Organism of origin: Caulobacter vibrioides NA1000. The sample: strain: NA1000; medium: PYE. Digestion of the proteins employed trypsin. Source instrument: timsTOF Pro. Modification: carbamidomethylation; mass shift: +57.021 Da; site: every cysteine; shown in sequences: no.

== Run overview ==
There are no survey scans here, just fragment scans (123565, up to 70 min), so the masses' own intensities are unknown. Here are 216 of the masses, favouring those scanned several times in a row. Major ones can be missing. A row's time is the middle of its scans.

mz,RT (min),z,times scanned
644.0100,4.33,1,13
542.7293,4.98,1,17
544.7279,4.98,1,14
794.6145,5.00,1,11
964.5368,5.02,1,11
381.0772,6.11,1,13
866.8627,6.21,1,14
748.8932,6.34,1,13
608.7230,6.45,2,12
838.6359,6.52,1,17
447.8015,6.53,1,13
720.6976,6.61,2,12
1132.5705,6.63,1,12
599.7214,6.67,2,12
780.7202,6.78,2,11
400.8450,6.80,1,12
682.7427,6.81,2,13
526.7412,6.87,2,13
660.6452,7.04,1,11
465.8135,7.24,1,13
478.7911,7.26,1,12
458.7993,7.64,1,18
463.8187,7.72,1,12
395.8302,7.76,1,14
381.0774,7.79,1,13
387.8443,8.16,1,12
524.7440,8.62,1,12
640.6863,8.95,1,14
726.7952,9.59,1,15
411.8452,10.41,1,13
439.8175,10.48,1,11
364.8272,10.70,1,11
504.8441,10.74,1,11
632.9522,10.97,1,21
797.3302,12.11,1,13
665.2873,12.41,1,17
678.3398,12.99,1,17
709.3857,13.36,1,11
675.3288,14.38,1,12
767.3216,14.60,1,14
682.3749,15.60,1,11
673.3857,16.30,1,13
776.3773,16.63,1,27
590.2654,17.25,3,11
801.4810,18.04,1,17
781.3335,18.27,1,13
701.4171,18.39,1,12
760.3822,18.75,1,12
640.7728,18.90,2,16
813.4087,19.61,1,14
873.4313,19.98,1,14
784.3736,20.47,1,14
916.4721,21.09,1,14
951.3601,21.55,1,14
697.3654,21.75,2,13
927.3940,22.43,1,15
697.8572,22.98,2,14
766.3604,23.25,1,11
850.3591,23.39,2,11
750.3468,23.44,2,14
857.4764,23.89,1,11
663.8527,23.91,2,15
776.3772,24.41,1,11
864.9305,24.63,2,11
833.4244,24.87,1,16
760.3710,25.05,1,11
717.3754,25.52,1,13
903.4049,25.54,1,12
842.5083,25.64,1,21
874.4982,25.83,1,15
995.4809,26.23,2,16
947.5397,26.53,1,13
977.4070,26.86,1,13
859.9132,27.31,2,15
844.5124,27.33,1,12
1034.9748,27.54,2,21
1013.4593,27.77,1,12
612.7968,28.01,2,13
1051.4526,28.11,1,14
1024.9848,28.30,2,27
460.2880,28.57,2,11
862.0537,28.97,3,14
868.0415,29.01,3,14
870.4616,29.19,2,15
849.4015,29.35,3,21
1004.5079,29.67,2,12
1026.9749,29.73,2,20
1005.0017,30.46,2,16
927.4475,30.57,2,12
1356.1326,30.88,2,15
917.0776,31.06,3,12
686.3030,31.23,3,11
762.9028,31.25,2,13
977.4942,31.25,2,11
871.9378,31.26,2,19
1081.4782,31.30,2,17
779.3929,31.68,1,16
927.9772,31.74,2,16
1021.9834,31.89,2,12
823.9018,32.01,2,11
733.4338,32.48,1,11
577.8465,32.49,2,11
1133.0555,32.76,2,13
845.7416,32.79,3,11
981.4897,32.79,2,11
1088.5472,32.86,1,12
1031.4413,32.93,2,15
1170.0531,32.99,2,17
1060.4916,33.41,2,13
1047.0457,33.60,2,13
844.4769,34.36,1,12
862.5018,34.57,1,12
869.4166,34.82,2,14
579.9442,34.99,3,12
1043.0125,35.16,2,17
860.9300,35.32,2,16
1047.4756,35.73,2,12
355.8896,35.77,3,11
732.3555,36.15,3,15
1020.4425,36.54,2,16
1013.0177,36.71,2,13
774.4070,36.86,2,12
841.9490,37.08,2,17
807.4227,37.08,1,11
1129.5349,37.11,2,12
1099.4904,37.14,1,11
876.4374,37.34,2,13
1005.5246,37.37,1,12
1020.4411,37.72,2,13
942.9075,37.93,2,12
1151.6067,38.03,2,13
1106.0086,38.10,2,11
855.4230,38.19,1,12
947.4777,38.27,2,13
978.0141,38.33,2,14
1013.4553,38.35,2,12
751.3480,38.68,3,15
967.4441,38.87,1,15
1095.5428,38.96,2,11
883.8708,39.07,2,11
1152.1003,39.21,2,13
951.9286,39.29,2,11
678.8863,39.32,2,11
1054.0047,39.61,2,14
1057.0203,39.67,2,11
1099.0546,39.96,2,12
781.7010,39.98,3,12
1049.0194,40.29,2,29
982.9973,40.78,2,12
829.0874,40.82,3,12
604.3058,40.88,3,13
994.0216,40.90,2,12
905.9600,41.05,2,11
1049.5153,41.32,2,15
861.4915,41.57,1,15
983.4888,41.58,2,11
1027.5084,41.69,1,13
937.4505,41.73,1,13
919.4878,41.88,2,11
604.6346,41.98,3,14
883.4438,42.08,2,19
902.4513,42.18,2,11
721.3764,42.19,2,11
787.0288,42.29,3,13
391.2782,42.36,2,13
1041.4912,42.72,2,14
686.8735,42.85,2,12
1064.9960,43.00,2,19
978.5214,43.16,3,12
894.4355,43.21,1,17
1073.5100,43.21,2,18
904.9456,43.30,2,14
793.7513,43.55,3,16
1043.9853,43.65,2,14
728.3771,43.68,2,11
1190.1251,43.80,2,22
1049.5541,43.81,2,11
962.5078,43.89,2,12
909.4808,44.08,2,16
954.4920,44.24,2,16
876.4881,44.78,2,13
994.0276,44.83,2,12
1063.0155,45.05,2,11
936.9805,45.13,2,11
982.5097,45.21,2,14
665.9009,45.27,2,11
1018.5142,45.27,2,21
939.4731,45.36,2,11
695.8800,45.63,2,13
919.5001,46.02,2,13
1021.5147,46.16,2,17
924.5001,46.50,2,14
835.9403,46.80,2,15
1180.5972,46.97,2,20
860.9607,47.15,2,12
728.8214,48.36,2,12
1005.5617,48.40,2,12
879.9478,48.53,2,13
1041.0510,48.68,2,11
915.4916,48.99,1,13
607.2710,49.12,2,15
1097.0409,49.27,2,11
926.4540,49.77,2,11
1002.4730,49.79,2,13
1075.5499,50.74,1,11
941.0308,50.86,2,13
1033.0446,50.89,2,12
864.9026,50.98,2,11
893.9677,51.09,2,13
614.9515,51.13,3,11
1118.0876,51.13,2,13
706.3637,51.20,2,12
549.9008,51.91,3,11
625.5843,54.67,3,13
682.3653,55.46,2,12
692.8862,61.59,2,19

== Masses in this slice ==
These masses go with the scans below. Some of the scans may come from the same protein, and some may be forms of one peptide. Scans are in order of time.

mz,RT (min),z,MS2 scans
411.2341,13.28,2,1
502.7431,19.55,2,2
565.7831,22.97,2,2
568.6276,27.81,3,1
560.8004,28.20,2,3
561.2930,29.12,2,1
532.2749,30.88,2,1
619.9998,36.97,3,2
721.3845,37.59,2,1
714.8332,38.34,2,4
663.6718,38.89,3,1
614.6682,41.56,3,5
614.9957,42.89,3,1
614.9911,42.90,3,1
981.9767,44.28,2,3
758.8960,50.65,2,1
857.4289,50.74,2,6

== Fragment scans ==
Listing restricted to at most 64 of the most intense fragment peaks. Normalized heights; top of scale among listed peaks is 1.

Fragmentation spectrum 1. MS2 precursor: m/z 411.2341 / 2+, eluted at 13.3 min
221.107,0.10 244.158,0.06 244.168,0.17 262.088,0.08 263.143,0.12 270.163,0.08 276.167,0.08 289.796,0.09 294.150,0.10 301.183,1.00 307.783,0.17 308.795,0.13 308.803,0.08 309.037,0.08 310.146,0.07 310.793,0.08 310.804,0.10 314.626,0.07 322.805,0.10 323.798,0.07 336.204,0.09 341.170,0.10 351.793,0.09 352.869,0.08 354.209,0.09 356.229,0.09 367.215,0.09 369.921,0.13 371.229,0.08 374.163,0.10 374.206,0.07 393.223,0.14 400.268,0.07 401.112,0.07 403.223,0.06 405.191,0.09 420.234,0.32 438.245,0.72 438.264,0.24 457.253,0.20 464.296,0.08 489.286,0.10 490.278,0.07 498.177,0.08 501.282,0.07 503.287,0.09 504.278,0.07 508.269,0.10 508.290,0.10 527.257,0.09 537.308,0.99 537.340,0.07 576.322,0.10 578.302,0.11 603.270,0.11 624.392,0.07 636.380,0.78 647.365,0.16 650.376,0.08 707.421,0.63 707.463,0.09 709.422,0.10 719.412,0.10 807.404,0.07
Hits: {"GGAVVHGPK": "very high"}
Protein: tRNA-specific adenosine deaminase (tadA, A0A0H3C334)
Fragment matches:
244.168 → y2
301.183 → y3
354.209 → y7^2+
374.206 → y8-NH3^2+
393.223 → int(VVHG)
420.234 → y4-H2O
438.245 → y4
537.308 → y5
578.302 → b7
636.380 → y6
707.421 → y7

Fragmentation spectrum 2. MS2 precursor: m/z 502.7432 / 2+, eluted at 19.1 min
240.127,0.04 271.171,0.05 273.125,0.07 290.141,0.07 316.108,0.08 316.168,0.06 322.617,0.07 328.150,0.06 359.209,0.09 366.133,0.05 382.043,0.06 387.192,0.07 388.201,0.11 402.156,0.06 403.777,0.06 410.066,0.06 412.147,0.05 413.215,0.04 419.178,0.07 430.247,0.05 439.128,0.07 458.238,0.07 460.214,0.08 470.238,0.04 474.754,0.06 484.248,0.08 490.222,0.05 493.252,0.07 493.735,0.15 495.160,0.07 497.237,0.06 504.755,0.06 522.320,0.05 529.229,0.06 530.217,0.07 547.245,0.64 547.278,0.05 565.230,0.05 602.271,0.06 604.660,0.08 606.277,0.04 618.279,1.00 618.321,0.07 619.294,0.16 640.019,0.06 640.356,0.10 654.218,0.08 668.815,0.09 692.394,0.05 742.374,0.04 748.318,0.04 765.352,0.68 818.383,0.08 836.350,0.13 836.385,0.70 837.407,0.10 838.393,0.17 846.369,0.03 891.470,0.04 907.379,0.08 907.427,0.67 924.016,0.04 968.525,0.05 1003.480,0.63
Hits: {"PAAFAGAEDR": "very high"}
Protein: DUF1993 domain-containing protein (CCNA_03769, A0A0H3CD32)
Fragment matches:
290.141 → y2
402.156 → y3-NH3
458.238 → b5
490.222 → y4
493.735 → precursor-H2O^2+
529.229 → y5-H2O
530.217 → y5-NH3
547.245 → y5
618.279 → y6
748.318 → y7-NH3
765.352 → y7
818.383 → y8-H2O
836.385 → y8
907.427 → y9

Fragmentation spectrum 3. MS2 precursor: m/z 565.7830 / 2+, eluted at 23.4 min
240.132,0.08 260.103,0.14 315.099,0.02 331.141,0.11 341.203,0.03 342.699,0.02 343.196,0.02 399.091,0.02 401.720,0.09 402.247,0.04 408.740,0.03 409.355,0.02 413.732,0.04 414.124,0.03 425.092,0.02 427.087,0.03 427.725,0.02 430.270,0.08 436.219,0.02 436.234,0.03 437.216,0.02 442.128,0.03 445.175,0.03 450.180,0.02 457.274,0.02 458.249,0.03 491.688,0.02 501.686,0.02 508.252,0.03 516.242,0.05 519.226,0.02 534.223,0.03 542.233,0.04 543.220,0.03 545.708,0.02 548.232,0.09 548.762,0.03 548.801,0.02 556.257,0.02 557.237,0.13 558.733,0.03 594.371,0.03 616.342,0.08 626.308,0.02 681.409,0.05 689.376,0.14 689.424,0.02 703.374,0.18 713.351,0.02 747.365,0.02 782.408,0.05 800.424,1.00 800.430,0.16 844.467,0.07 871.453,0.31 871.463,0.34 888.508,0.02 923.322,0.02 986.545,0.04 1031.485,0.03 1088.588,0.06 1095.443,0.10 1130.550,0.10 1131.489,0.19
Hits: {"VCAPSADALAR": "very high"}
Protein: Magnesium transporter MgtE intracellular domain-containing protein (CCNA_02138, A0A0H3C9Y2)
Fragment matches:
260.103 → b2
331.141 → b3
427.725 → y9-NH3^2+
430.270 → y4
436.234 → y9^2+
516.242 → y10^2+
616.342 → y6
703.374 → y7
782.408 → y8-H2O
800.424 → y8
871.463 → y9
1031.485 → y10

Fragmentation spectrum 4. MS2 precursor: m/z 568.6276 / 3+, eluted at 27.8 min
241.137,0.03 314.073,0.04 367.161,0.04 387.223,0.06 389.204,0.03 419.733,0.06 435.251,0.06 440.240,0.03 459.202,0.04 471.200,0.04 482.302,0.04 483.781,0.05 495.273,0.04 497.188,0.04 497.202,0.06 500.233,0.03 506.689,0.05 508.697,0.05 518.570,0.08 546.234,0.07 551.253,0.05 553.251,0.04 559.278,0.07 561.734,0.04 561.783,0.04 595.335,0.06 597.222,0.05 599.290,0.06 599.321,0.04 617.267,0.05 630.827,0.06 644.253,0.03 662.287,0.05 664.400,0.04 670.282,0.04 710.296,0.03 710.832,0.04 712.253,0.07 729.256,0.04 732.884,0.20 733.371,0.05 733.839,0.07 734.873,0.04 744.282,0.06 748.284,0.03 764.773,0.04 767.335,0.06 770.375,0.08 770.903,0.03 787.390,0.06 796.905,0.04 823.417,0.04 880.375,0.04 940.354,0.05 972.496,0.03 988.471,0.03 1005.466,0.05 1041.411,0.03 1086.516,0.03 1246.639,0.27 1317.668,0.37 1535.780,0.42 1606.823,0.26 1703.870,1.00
Relative to scan 2, the neutral mass is about 699.39 Da heavier. Moved by the same mass: that scan's y5 to 1246.639 (y11 here), y6 to 1317.668 (y12 here), y8 to 1535.780 (y14 here), y9 to 1606.823 (y15 here).
Hits: {"PAAFAGAEDRDITLTR": "moderate"}
Protein: DUF1993 domain-containing protein (CCNA_03769, A0A0H3CD32), if the peptide is right
Fragment matches:
495.273 → y8^2+
551.253 → b11^2+
732.884 → y13^2+
1246.639 → y11
1317.668 → y12
1535.780 → y14
1606.823 → y15
1703.870 → precursor

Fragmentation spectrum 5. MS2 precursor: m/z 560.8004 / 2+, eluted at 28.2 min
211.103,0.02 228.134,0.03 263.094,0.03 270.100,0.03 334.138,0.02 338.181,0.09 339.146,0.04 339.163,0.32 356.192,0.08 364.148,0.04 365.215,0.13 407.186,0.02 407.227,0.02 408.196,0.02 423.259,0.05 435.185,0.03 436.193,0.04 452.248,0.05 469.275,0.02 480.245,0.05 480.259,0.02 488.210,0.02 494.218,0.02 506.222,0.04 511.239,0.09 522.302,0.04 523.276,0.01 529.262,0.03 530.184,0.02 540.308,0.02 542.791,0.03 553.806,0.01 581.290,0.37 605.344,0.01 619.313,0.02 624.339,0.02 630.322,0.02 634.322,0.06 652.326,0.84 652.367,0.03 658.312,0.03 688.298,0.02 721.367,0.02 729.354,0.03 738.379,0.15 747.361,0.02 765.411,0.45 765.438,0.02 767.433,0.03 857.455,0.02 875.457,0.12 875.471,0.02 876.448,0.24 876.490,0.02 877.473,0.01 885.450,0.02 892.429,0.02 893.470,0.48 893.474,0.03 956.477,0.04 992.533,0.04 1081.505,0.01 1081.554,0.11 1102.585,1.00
Hits: {"QVQIATDFAK": "very high"}
Protein: DUF1993 domain-containing protein (CCNA_03769, A0A0H3CD32)
Fragment matches:
228.134 → b2
334.138 → int(DFA)
338.181 → b3-H2O
339.163 → b3-NH3
356.192 → b3
364.148 → int(TDF)
365.215 → y3
435.185 → int(ATDF)
452.248 → b4-NH3
469.275 → b4
480.245 → y4
522.302 → b5-H2O
540.308 → b5
581.290 → y5
624.339 → b6-NH3
634.322 → y6-H2O
652.326 → y6
738.379 → b7-H2O
765.411 → y7
875.457 → y8-H2O
876.448 → y8-NH3
885.450 → b8-H2O
893.474 → y8
956.477 → b9-H2O
992.533 → y9

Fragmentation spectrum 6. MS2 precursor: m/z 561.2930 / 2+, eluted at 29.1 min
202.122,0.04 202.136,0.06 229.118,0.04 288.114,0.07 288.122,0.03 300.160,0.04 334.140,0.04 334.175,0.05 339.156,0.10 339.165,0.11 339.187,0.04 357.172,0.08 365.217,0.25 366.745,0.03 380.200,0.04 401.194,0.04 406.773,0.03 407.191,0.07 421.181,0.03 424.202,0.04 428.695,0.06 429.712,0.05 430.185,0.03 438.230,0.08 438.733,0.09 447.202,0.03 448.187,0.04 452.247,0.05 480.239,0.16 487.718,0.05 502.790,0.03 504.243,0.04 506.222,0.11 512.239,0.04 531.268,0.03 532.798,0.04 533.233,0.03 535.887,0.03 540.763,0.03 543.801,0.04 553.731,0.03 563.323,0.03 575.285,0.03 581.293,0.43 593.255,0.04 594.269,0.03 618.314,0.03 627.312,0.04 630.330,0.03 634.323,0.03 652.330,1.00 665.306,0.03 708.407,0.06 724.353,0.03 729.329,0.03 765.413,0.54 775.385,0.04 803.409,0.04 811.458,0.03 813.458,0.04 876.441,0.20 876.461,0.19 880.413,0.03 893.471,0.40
Relative to scan 5, this peptide measures about 0.99 Da heavier. Shared peaks include scan 5's y3, y4, y5, y6, y7 and y8. Moved by the same mass: that scan's b2 to 229.118, b3 to 357.172.
Hits: {"Q(deam)VQIATDFAK": "very high"}
Protein: DUF1993 domain-containing protein (CCNA_03769, A0A0H3CD32)
Fragment matches:
229.118 → b2
334.140 → int(DFA)
339.165 → b3-H2O
357.172 → b3
365.217 → y3
438.230 → y8-H2O^2+
452.247 → b4-H2O
480.239 → y4
581.293 → y5
634.323 → y6-H2O
652.330 → y6
765.413 → y7
876.441 → y8-NH3
893.471 → y8

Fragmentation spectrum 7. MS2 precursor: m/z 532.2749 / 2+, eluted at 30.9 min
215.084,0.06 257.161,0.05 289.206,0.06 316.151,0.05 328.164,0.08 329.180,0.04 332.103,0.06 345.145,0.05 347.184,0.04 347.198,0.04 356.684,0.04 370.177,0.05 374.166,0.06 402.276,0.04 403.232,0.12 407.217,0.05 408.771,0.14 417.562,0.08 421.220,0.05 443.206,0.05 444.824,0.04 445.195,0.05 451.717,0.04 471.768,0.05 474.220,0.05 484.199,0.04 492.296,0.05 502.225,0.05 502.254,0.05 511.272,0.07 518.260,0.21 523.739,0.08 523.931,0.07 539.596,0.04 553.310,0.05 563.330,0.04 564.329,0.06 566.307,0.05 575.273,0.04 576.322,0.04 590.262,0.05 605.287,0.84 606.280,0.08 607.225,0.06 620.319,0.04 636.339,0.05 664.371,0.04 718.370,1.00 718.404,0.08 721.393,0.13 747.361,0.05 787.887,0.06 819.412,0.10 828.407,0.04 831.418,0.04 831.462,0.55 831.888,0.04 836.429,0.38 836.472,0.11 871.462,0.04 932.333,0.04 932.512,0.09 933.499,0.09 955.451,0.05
Hits: {"MTLLSDEVR": "very high"}
Protein: Magnesium transporter MgtE intracellular domain-containing protein (CCNA_02138, A0A0H3C9Y2)
Fragment matches:
215.084 → b2-H2O
257.161 → y2-NH3
316.151 → int(LSD)
403.232 → y3
445.195 → int(LSDE)
518.260 → y4
605.287 → y5
718.370 → y6
831.462 → y7
932.512 → y8

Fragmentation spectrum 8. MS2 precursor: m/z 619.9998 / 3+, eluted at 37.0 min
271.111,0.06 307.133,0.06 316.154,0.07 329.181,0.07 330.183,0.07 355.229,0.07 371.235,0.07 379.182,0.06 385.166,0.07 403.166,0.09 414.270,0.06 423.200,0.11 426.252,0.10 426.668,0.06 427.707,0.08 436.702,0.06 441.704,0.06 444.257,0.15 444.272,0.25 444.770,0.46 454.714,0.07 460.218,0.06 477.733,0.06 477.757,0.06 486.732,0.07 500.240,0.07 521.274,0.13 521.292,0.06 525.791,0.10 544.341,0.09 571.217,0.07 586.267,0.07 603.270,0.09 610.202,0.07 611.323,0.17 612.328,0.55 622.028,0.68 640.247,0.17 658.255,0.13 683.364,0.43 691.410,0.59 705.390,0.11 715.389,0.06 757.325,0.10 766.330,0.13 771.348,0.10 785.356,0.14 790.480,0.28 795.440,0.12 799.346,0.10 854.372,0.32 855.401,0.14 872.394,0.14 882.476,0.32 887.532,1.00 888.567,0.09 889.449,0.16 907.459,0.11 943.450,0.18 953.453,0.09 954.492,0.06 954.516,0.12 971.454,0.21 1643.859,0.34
Hits: {"TLSM(ox)HQASVPVFVQGLK": "very high"}
Protein: DUF1993 domain-containing protein (CCNA_03769, A0A0H3CD32)
Fragment matches:
436.702 → b8^2+
444.272 → y8^2+
544.341 → y5
586.267 → b5
691.410 → y6
705.390 → y13^2+
785.356 → b7
790.480 → y7
854.372 → b8-H2O
872.394 → b8
887.532 → y8
907.459 → b9-CH4SO
953.453 → b9-H2O
971.454 → b9
1643.859 → y15

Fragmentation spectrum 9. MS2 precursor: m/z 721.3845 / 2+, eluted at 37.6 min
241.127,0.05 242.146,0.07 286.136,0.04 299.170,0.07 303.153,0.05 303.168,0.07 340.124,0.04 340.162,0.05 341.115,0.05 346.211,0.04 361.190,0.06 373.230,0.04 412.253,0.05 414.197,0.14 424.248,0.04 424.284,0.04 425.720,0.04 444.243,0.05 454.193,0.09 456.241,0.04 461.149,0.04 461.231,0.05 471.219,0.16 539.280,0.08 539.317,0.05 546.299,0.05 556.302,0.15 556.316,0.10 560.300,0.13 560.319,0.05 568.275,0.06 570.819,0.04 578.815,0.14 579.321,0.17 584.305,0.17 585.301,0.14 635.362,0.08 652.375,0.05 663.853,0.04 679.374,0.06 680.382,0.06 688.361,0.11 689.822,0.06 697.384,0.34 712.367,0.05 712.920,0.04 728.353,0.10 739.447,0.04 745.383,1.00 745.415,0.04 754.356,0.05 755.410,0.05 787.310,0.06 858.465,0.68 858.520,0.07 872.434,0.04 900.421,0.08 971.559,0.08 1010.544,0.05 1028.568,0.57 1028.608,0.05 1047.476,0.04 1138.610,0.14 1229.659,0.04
Hits: {"GDIQGLLGQVDAQK": "very high"}
Protein: Magnesium transporter MgtE intracellular domain-containing protein (CCNA_02138, A0A0H3C9Y2)
Fragment matches:
286.136 → b3
299.170 → int(IQG)
346.211 → y3
412.253 → int(IQGL)
414.197 → b4
454.193 → b5-NH3
461.231 → y4
471.219 → b5
560.300 → y5
578.815 → y11^2+
579.321 → y11^2+ isotope
584.305 → b6
635.362 → y12^2+
679.374 → b7-H2O
688.361 → y6
697.384 → b7
712.367 → precursor-H2O^2+
728.353 → y7-NH3
745.383 → y7
858.465 → y8
971.559 → y9
1010.544 → y10-H2O
1028.568 → y10
1138.610 → y11-H2O

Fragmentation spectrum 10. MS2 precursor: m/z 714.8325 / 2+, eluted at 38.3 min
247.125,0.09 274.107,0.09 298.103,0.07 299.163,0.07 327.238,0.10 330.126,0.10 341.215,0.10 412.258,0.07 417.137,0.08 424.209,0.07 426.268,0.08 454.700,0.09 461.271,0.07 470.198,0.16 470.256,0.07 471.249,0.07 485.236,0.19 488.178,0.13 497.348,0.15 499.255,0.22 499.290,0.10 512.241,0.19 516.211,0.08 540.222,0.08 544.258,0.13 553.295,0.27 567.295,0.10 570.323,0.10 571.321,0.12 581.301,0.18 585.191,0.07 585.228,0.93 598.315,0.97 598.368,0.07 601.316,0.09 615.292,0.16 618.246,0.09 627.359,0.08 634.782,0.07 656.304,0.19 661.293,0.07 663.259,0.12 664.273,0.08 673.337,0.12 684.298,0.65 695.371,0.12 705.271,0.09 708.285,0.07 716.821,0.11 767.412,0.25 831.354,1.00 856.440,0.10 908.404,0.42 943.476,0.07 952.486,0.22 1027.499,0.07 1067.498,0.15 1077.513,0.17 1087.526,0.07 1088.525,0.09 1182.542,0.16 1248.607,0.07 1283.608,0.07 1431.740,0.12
Hits: {"LAGQEVPAWDDVE": "very high"}
Protein: DUF1993 domain-containing protein (CCNA_03769, A0A0H3CD32)
Fragment matches:
247.125 → y2
330.126 → int(DDV)
417.137 → int(WDD)
488.178 → int(AWDD)
499.255 → b5
516.211 → int(WDDV)
570.323 → a6
581.301 → b6-NH3
585.228 → int(PAWDD)
598.315 → b6
663.259 → y5
684.298 → int(PAWDDV)
695.371 → b7
831.354 → y7
952.486 → b9
1067.498 → b10
1182.542 → b11

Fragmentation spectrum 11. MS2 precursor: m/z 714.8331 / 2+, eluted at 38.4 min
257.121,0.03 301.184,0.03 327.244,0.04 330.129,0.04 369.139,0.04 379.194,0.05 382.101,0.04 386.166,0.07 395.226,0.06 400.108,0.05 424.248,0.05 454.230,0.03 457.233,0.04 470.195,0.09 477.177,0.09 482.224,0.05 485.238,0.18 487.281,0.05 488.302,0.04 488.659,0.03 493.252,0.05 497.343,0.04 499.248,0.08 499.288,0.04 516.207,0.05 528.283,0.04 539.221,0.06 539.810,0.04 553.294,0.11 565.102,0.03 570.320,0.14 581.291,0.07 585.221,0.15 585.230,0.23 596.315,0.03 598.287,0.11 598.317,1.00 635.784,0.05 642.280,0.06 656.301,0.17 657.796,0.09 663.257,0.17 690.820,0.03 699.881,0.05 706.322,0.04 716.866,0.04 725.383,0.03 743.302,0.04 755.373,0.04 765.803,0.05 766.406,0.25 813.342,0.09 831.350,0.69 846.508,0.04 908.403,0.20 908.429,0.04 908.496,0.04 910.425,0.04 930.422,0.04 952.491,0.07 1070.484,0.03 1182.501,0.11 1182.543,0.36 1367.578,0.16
Same precursor as scan 10 and at about the same time. Shared peaks include that scan's b5, b6, b9, b11, y5 and y7.
Hits: {"LAGQEVPAWDDVE": "high"}
Protein: DUF1993 domain-containing protein (CCNA_03769, A0A0H3CD32)
Fragment matches:
330.129 → int(DDV)
386.166 → int(AGQE)
454.230 → int(QEVP)
477.177 → y4
482.224 → b5-NH3
499.248 → b5
516.207 → int(WDDV)
570.320 → a6
581.291 → b6-NH3
585.230 → int(PAWDD)
598.317 → b6
663.257 → y5
706.322 → precursor-NH3^2+
766.406 → b8
813.342 → y7-H2O
831.350 → y7
930.422 → y8
952.491 → b9
1182.543 → b11

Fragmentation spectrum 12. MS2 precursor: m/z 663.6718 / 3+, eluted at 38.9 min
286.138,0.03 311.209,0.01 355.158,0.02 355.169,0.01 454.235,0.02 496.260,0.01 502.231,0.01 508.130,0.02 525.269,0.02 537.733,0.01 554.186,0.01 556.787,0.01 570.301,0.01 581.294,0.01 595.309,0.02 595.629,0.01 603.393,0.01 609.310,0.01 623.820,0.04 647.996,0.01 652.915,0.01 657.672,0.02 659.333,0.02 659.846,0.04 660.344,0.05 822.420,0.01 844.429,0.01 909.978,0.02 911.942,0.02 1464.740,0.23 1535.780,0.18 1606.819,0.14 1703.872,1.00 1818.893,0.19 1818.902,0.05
Hits: {"GLDPAAFAGAEDRDITLTR": "very high"}
Protein: DUF1993 domain-containing protein (CCNA_03769, A0A0H3CD32)
Fragment matches:
286.138 → b3
454.235 → b5
525.269 → b6
595.309 → y10^2+
603.393 → y5
623.820 → y11^2+
657.672 → precursor-H2O^3+
659.333 → y12^2+
1464.740 → y13
1535.780 → y14
1606.819 → y15
1703.872 → y16
1818.902 → y17

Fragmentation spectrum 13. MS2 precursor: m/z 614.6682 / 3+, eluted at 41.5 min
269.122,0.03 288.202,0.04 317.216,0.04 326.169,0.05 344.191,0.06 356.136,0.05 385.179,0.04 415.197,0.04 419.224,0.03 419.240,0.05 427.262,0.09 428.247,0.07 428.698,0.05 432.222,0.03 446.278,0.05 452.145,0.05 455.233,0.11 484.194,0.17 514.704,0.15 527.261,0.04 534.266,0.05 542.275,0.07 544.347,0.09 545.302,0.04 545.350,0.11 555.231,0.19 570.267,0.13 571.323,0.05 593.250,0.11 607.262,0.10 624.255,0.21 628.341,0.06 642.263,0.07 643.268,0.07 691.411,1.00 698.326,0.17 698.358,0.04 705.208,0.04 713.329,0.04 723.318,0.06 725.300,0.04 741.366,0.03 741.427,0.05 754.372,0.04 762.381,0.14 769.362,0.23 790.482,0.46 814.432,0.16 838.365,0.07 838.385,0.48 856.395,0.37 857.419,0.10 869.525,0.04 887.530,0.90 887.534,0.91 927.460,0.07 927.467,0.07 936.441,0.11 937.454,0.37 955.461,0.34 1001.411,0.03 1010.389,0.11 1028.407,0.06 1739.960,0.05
Relative to scan 8, the neutral mass is about 15.99 Da lighter. Recurring here: scan 8's y5, y6, y7 and y8. Moved by the same mass, divided by the ion's charge: scan 8's b5 to 570.267, b7 to 769.362, b8 to 856.395, b8^2+ to 428.698, b9 to 955.461.
Hits: {"TLSMHQASVPVFVQGLK": "very high"}
Protein: DUF1993 domain-containing protein (CCNA_03769, A0A0H3CD32)
Fragment matches:
317.216 → y3
356.136 → int(SMH)
415.197 → b4-H2O
427.262 → y4-H2O
428.247 → y4-NH3
428.698 → b8^2+
432.222 → int(FVQG)
484.194 → int(SMHQ)
542.275 → a5
544.347 → y5
570.267 → b5
571.323 → int(PVFVQ)
628.341 → int(PVFVQG)
691.411 → y6
698.326 → b6
741.366 → a7
769.362 → b7
790.482 → y7
814.432 → y15^2+
838.385 → b8-H2O
856.395 → b8
887.534 → y8
927.467 → a9
937.454 → b9-H2O
955.461 → b9

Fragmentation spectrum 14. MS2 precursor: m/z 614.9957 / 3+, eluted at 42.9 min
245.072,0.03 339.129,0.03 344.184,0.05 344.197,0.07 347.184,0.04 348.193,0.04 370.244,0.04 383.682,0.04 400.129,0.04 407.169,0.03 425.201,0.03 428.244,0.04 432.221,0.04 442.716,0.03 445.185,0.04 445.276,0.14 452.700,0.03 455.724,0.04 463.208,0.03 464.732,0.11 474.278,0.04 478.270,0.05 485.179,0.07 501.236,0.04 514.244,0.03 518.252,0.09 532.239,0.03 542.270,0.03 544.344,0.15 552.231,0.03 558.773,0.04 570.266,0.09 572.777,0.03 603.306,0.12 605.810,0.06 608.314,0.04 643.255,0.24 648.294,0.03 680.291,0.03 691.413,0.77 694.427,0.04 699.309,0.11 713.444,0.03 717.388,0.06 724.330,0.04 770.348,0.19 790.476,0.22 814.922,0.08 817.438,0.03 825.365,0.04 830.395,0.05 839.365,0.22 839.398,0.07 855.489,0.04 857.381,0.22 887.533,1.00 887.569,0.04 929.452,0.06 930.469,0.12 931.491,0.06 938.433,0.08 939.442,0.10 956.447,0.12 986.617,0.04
Relative to scan 13, this peptide measures about 0.98 Da heavier. The peaks in common include that scan's b5, y5, y6, y7 and y8. Shifted by that mass, divided by the ion's charge: scan 13's b6 to 699.309, b7 to 770.348, b8 to 857.381, b9 to 956.447, y15^2+ to 814.922.
Hits: {"TLSMHQ(deam)ASVPVFVQGLK": "very high"}
Protein: DUF1993 domain-containing protein (CCNA_03769, A0A0H3CD32)
Fragment matches:
344.197 → int(PVF)
432.221 → int(FVQG)
445.276 → y4
485.179 → int(SMHQ(deam))
518.252 → b10-H2O^2+
542.270 → a5
544.344 → y5
570.266 → b5
691.413 → y6
699.309 → b6
770.348 → b7
790.476 → y7
814.922 → y15^2+
839.365 → b8-H2O
857.381 → b8
887.533 → y8
938.433 → b9-H2O
956.447 → b9

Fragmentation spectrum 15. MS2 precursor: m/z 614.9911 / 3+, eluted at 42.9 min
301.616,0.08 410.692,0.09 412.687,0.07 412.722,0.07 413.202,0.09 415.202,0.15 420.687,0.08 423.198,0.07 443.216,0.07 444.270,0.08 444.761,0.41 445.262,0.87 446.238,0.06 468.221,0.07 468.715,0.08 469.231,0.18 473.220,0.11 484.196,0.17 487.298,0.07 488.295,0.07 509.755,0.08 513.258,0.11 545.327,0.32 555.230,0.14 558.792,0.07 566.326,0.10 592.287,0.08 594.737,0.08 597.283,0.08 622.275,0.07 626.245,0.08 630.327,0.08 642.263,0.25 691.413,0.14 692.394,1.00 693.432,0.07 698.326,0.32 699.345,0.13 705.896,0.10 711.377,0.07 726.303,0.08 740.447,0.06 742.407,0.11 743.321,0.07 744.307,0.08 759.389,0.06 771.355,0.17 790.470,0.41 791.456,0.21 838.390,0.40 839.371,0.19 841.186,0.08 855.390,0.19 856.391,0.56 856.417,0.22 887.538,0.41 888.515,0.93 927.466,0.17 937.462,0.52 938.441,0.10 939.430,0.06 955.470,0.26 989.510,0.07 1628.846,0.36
Against scan 13, this peptide measures about 0.97 Da heavier. Shared peaks include that scan's b6, b8 and b9. Moved by the same mass: scan 13's y5 to 545.327, y6 to 692.394, y7 to 791.456, y8 to 888.515.
Hits: {"TLSMHQASVPVFVQ(deam)GLK": "high"}
Protein: DUF1993 domain-containing protein (CCNA_03769, A0A0H3CD32)
Fragment matches:
415.202 → b4-H2O
444.761 → y8^2+
469.231 → b9-H2O^2+
484.196 → int(SMHQ)
545.327 → y5
692.394 → y6
698.326 → b6
705.896 → y13^2+
791.456 → y7
838.390 → b8-H2O
839.371 → b8-NH3
856.391 → b8
888.515 → y8
927.466 → a9
937.462 → b9-H2O
938.441 → b9-NH3
955.470 → b9
1628.846 → y15

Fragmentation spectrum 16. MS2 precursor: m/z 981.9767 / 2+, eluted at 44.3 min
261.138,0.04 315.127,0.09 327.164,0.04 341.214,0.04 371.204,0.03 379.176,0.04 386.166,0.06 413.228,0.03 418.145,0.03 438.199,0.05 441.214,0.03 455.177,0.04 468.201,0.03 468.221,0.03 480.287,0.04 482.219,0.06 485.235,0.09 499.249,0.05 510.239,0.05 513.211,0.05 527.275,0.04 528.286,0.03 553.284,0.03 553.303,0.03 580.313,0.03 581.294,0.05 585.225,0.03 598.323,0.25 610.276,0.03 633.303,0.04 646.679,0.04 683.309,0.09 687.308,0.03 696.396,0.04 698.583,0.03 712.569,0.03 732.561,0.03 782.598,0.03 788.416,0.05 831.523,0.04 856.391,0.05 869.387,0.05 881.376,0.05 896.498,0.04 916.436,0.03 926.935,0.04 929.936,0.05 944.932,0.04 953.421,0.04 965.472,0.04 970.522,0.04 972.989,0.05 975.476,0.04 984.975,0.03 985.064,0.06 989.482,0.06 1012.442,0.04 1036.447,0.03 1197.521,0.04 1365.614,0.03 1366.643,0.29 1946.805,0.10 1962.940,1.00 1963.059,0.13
Compared with scan 11, this peptide measures about 534.29 Da heavier. Shared peaks include that scan's b5 and b6. Shifted by that mass: that scan's y5 to 1197.521 (y10 here), y7 to 1365.614 (y12 here).
Hits: {"LAGQEVPAWDDVETSFAK": "low"}
Protein: DUF1993 domain-containing protein (CCNA_03769, A0A0H3CD32), if the peptide is right
Fragment matches:
482.219 → b5-NH3
499.249 → b5
553.303 → y5
580.313 → b6-H2O
581.294 → b6-NH3
598.323 → b6
683.309 → y12^2+
916.436 → y17-H2O^2+
972.989 → precursor-H2O^2+
1197.521 → y10
1365.614 → y12

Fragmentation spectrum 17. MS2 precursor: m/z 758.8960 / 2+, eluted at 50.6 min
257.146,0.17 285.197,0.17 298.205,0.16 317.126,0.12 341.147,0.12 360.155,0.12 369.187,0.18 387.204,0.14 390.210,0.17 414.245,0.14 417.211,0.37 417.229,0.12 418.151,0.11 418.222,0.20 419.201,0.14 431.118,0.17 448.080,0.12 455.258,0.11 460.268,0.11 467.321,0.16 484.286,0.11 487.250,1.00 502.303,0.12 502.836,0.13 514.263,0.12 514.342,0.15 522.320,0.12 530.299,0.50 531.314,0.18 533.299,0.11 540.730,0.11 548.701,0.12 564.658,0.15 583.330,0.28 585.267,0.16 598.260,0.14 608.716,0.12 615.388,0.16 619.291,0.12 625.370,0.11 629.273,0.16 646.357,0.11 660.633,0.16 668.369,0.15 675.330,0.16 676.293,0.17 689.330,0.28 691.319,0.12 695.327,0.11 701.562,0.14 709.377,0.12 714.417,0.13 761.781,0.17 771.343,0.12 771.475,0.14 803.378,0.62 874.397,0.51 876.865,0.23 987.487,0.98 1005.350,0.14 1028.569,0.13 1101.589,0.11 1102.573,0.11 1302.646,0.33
Hits: {"TLAMILANMAPGDAK": "very high"}
Protein: Magnesium transporter MgtE intracellular domain-containing protein (CCNA_02138, A0A0H3C9Y2)
Fragment matches:
317.126 → int(ANM)
417.211 → b4
487.250 → y5
502.303 → a5
530.299 → b5
625.370 → b6-H2O
689.330 → y7
714.417 → b7
803.378 → y8
874.397 → y9
987.487 → y10
1302.646 → y13

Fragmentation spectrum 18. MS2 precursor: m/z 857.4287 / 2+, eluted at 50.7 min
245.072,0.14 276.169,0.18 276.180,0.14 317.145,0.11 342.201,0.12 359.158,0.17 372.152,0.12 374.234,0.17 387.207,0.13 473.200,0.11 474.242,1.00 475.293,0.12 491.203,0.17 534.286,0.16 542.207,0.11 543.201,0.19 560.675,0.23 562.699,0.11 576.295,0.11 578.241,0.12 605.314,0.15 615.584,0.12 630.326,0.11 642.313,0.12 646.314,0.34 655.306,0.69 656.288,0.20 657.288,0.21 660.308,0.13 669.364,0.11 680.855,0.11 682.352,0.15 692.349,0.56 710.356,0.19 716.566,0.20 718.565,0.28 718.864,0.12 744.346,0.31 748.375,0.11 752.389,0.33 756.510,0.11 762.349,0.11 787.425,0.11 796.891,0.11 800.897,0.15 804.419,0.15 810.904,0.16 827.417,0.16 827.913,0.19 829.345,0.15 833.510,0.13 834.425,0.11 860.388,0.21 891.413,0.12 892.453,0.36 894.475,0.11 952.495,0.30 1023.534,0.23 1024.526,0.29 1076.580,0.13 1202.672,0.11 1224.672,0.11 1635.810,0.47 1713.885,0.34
Hits: no reliable match

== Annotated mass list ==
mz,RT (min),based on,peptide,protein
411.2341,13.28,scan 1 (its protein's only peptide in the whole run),GGAVVHGPK,tadA (rests on one peptide)
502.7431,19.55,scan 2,PAAFAGAEDR,DUF1993 domain-containing protein (A0A0H3CD32)
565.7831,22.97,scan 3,VCAPSADALAR,Magnesium transporter MgtE intracellular domain-containing protein (A0A0H3C9Y2)
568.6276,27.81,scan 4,PAAFAGAEDRDITLTR (uncertain),"DUF1993 domain-containing protein (A0A0H3CD32), if the peptide is right"
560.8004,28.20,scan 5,QVQIATDFAK,DUF1993 domain-containing protein (A0A0H3CD32)
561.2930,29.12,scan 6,Q(deam)VQIATDFAK,DUF1993 domain-containing protein (A0A0H3CD32)
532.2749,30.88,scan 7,MTLLSDEVR,Magnesium transporter MgtE intracellular domain-containing protein (A0A0H3C9Y2)
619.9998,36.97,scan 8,TLSM(ox)HQASVPVFVQGLK,DUF1993 domain-containing protein (A0A0H3CD32)
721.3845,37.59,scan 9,GDIQGLLGQVDAQK,Magnesium transporter MgtE intracellular domain-containing protein (A0A0H3C9Y2)
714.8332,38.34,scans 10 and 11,LAGQEVPAWDDVE,DUF1993 domain-containing protein (A0A0H3CD32)
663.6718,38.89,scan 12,GLDPAAFAGAEDRDITLTR,DUF1993 domain-containing protein (A0A0H3CD32)
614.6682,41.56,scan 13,TLSMHQASVPVFVQGLK,DUF1993 domain-containing protein (A0A0H3CD32)
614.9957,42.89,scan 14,TLSMHQ(deam)ASVPVFVQGLK,DUF1993 domain-containing protein (A0A0H3CD32)
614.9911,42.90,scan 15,TLSMHQASVPVFVQ(deam)GLK,DUF1993 domain-containing protein (A0A0H3CD32)
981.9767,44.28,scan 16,LAGQEVPAWDDVETSFAK (uncertain),"DUF1993 domain-containing protein (A0A0H3CD32), if the peptide is right"
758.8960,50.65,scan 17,TLAMILANMAPGDAK,Magnesium transporter MgtE intracellular domain-containing protein (A0A0H3C9Y2)
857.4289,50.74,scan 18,unlabelled,-

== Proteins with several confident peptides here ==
- Scans 2, 5, 6, 8, 10, 11, 12, 13, 14 and 15: 5 peptides of DUF1993 domain-containing protein (CCNA_03769, A0A0H3CD32). These scans cover residues 2-18, 56-65, 71-83 and 102-120 of its 168 residues. Scans 4 and 16 may belong here too.
- Scans 3, 7, 9 and 17: 4 peptides of Magnesium transporter MgtE intracellular domain-containing protein (CCNA_02138, A0A0H3C9Y2). These scans cover residues 74-84, 139-152, 175-183 and 194-208 of its 264 residues.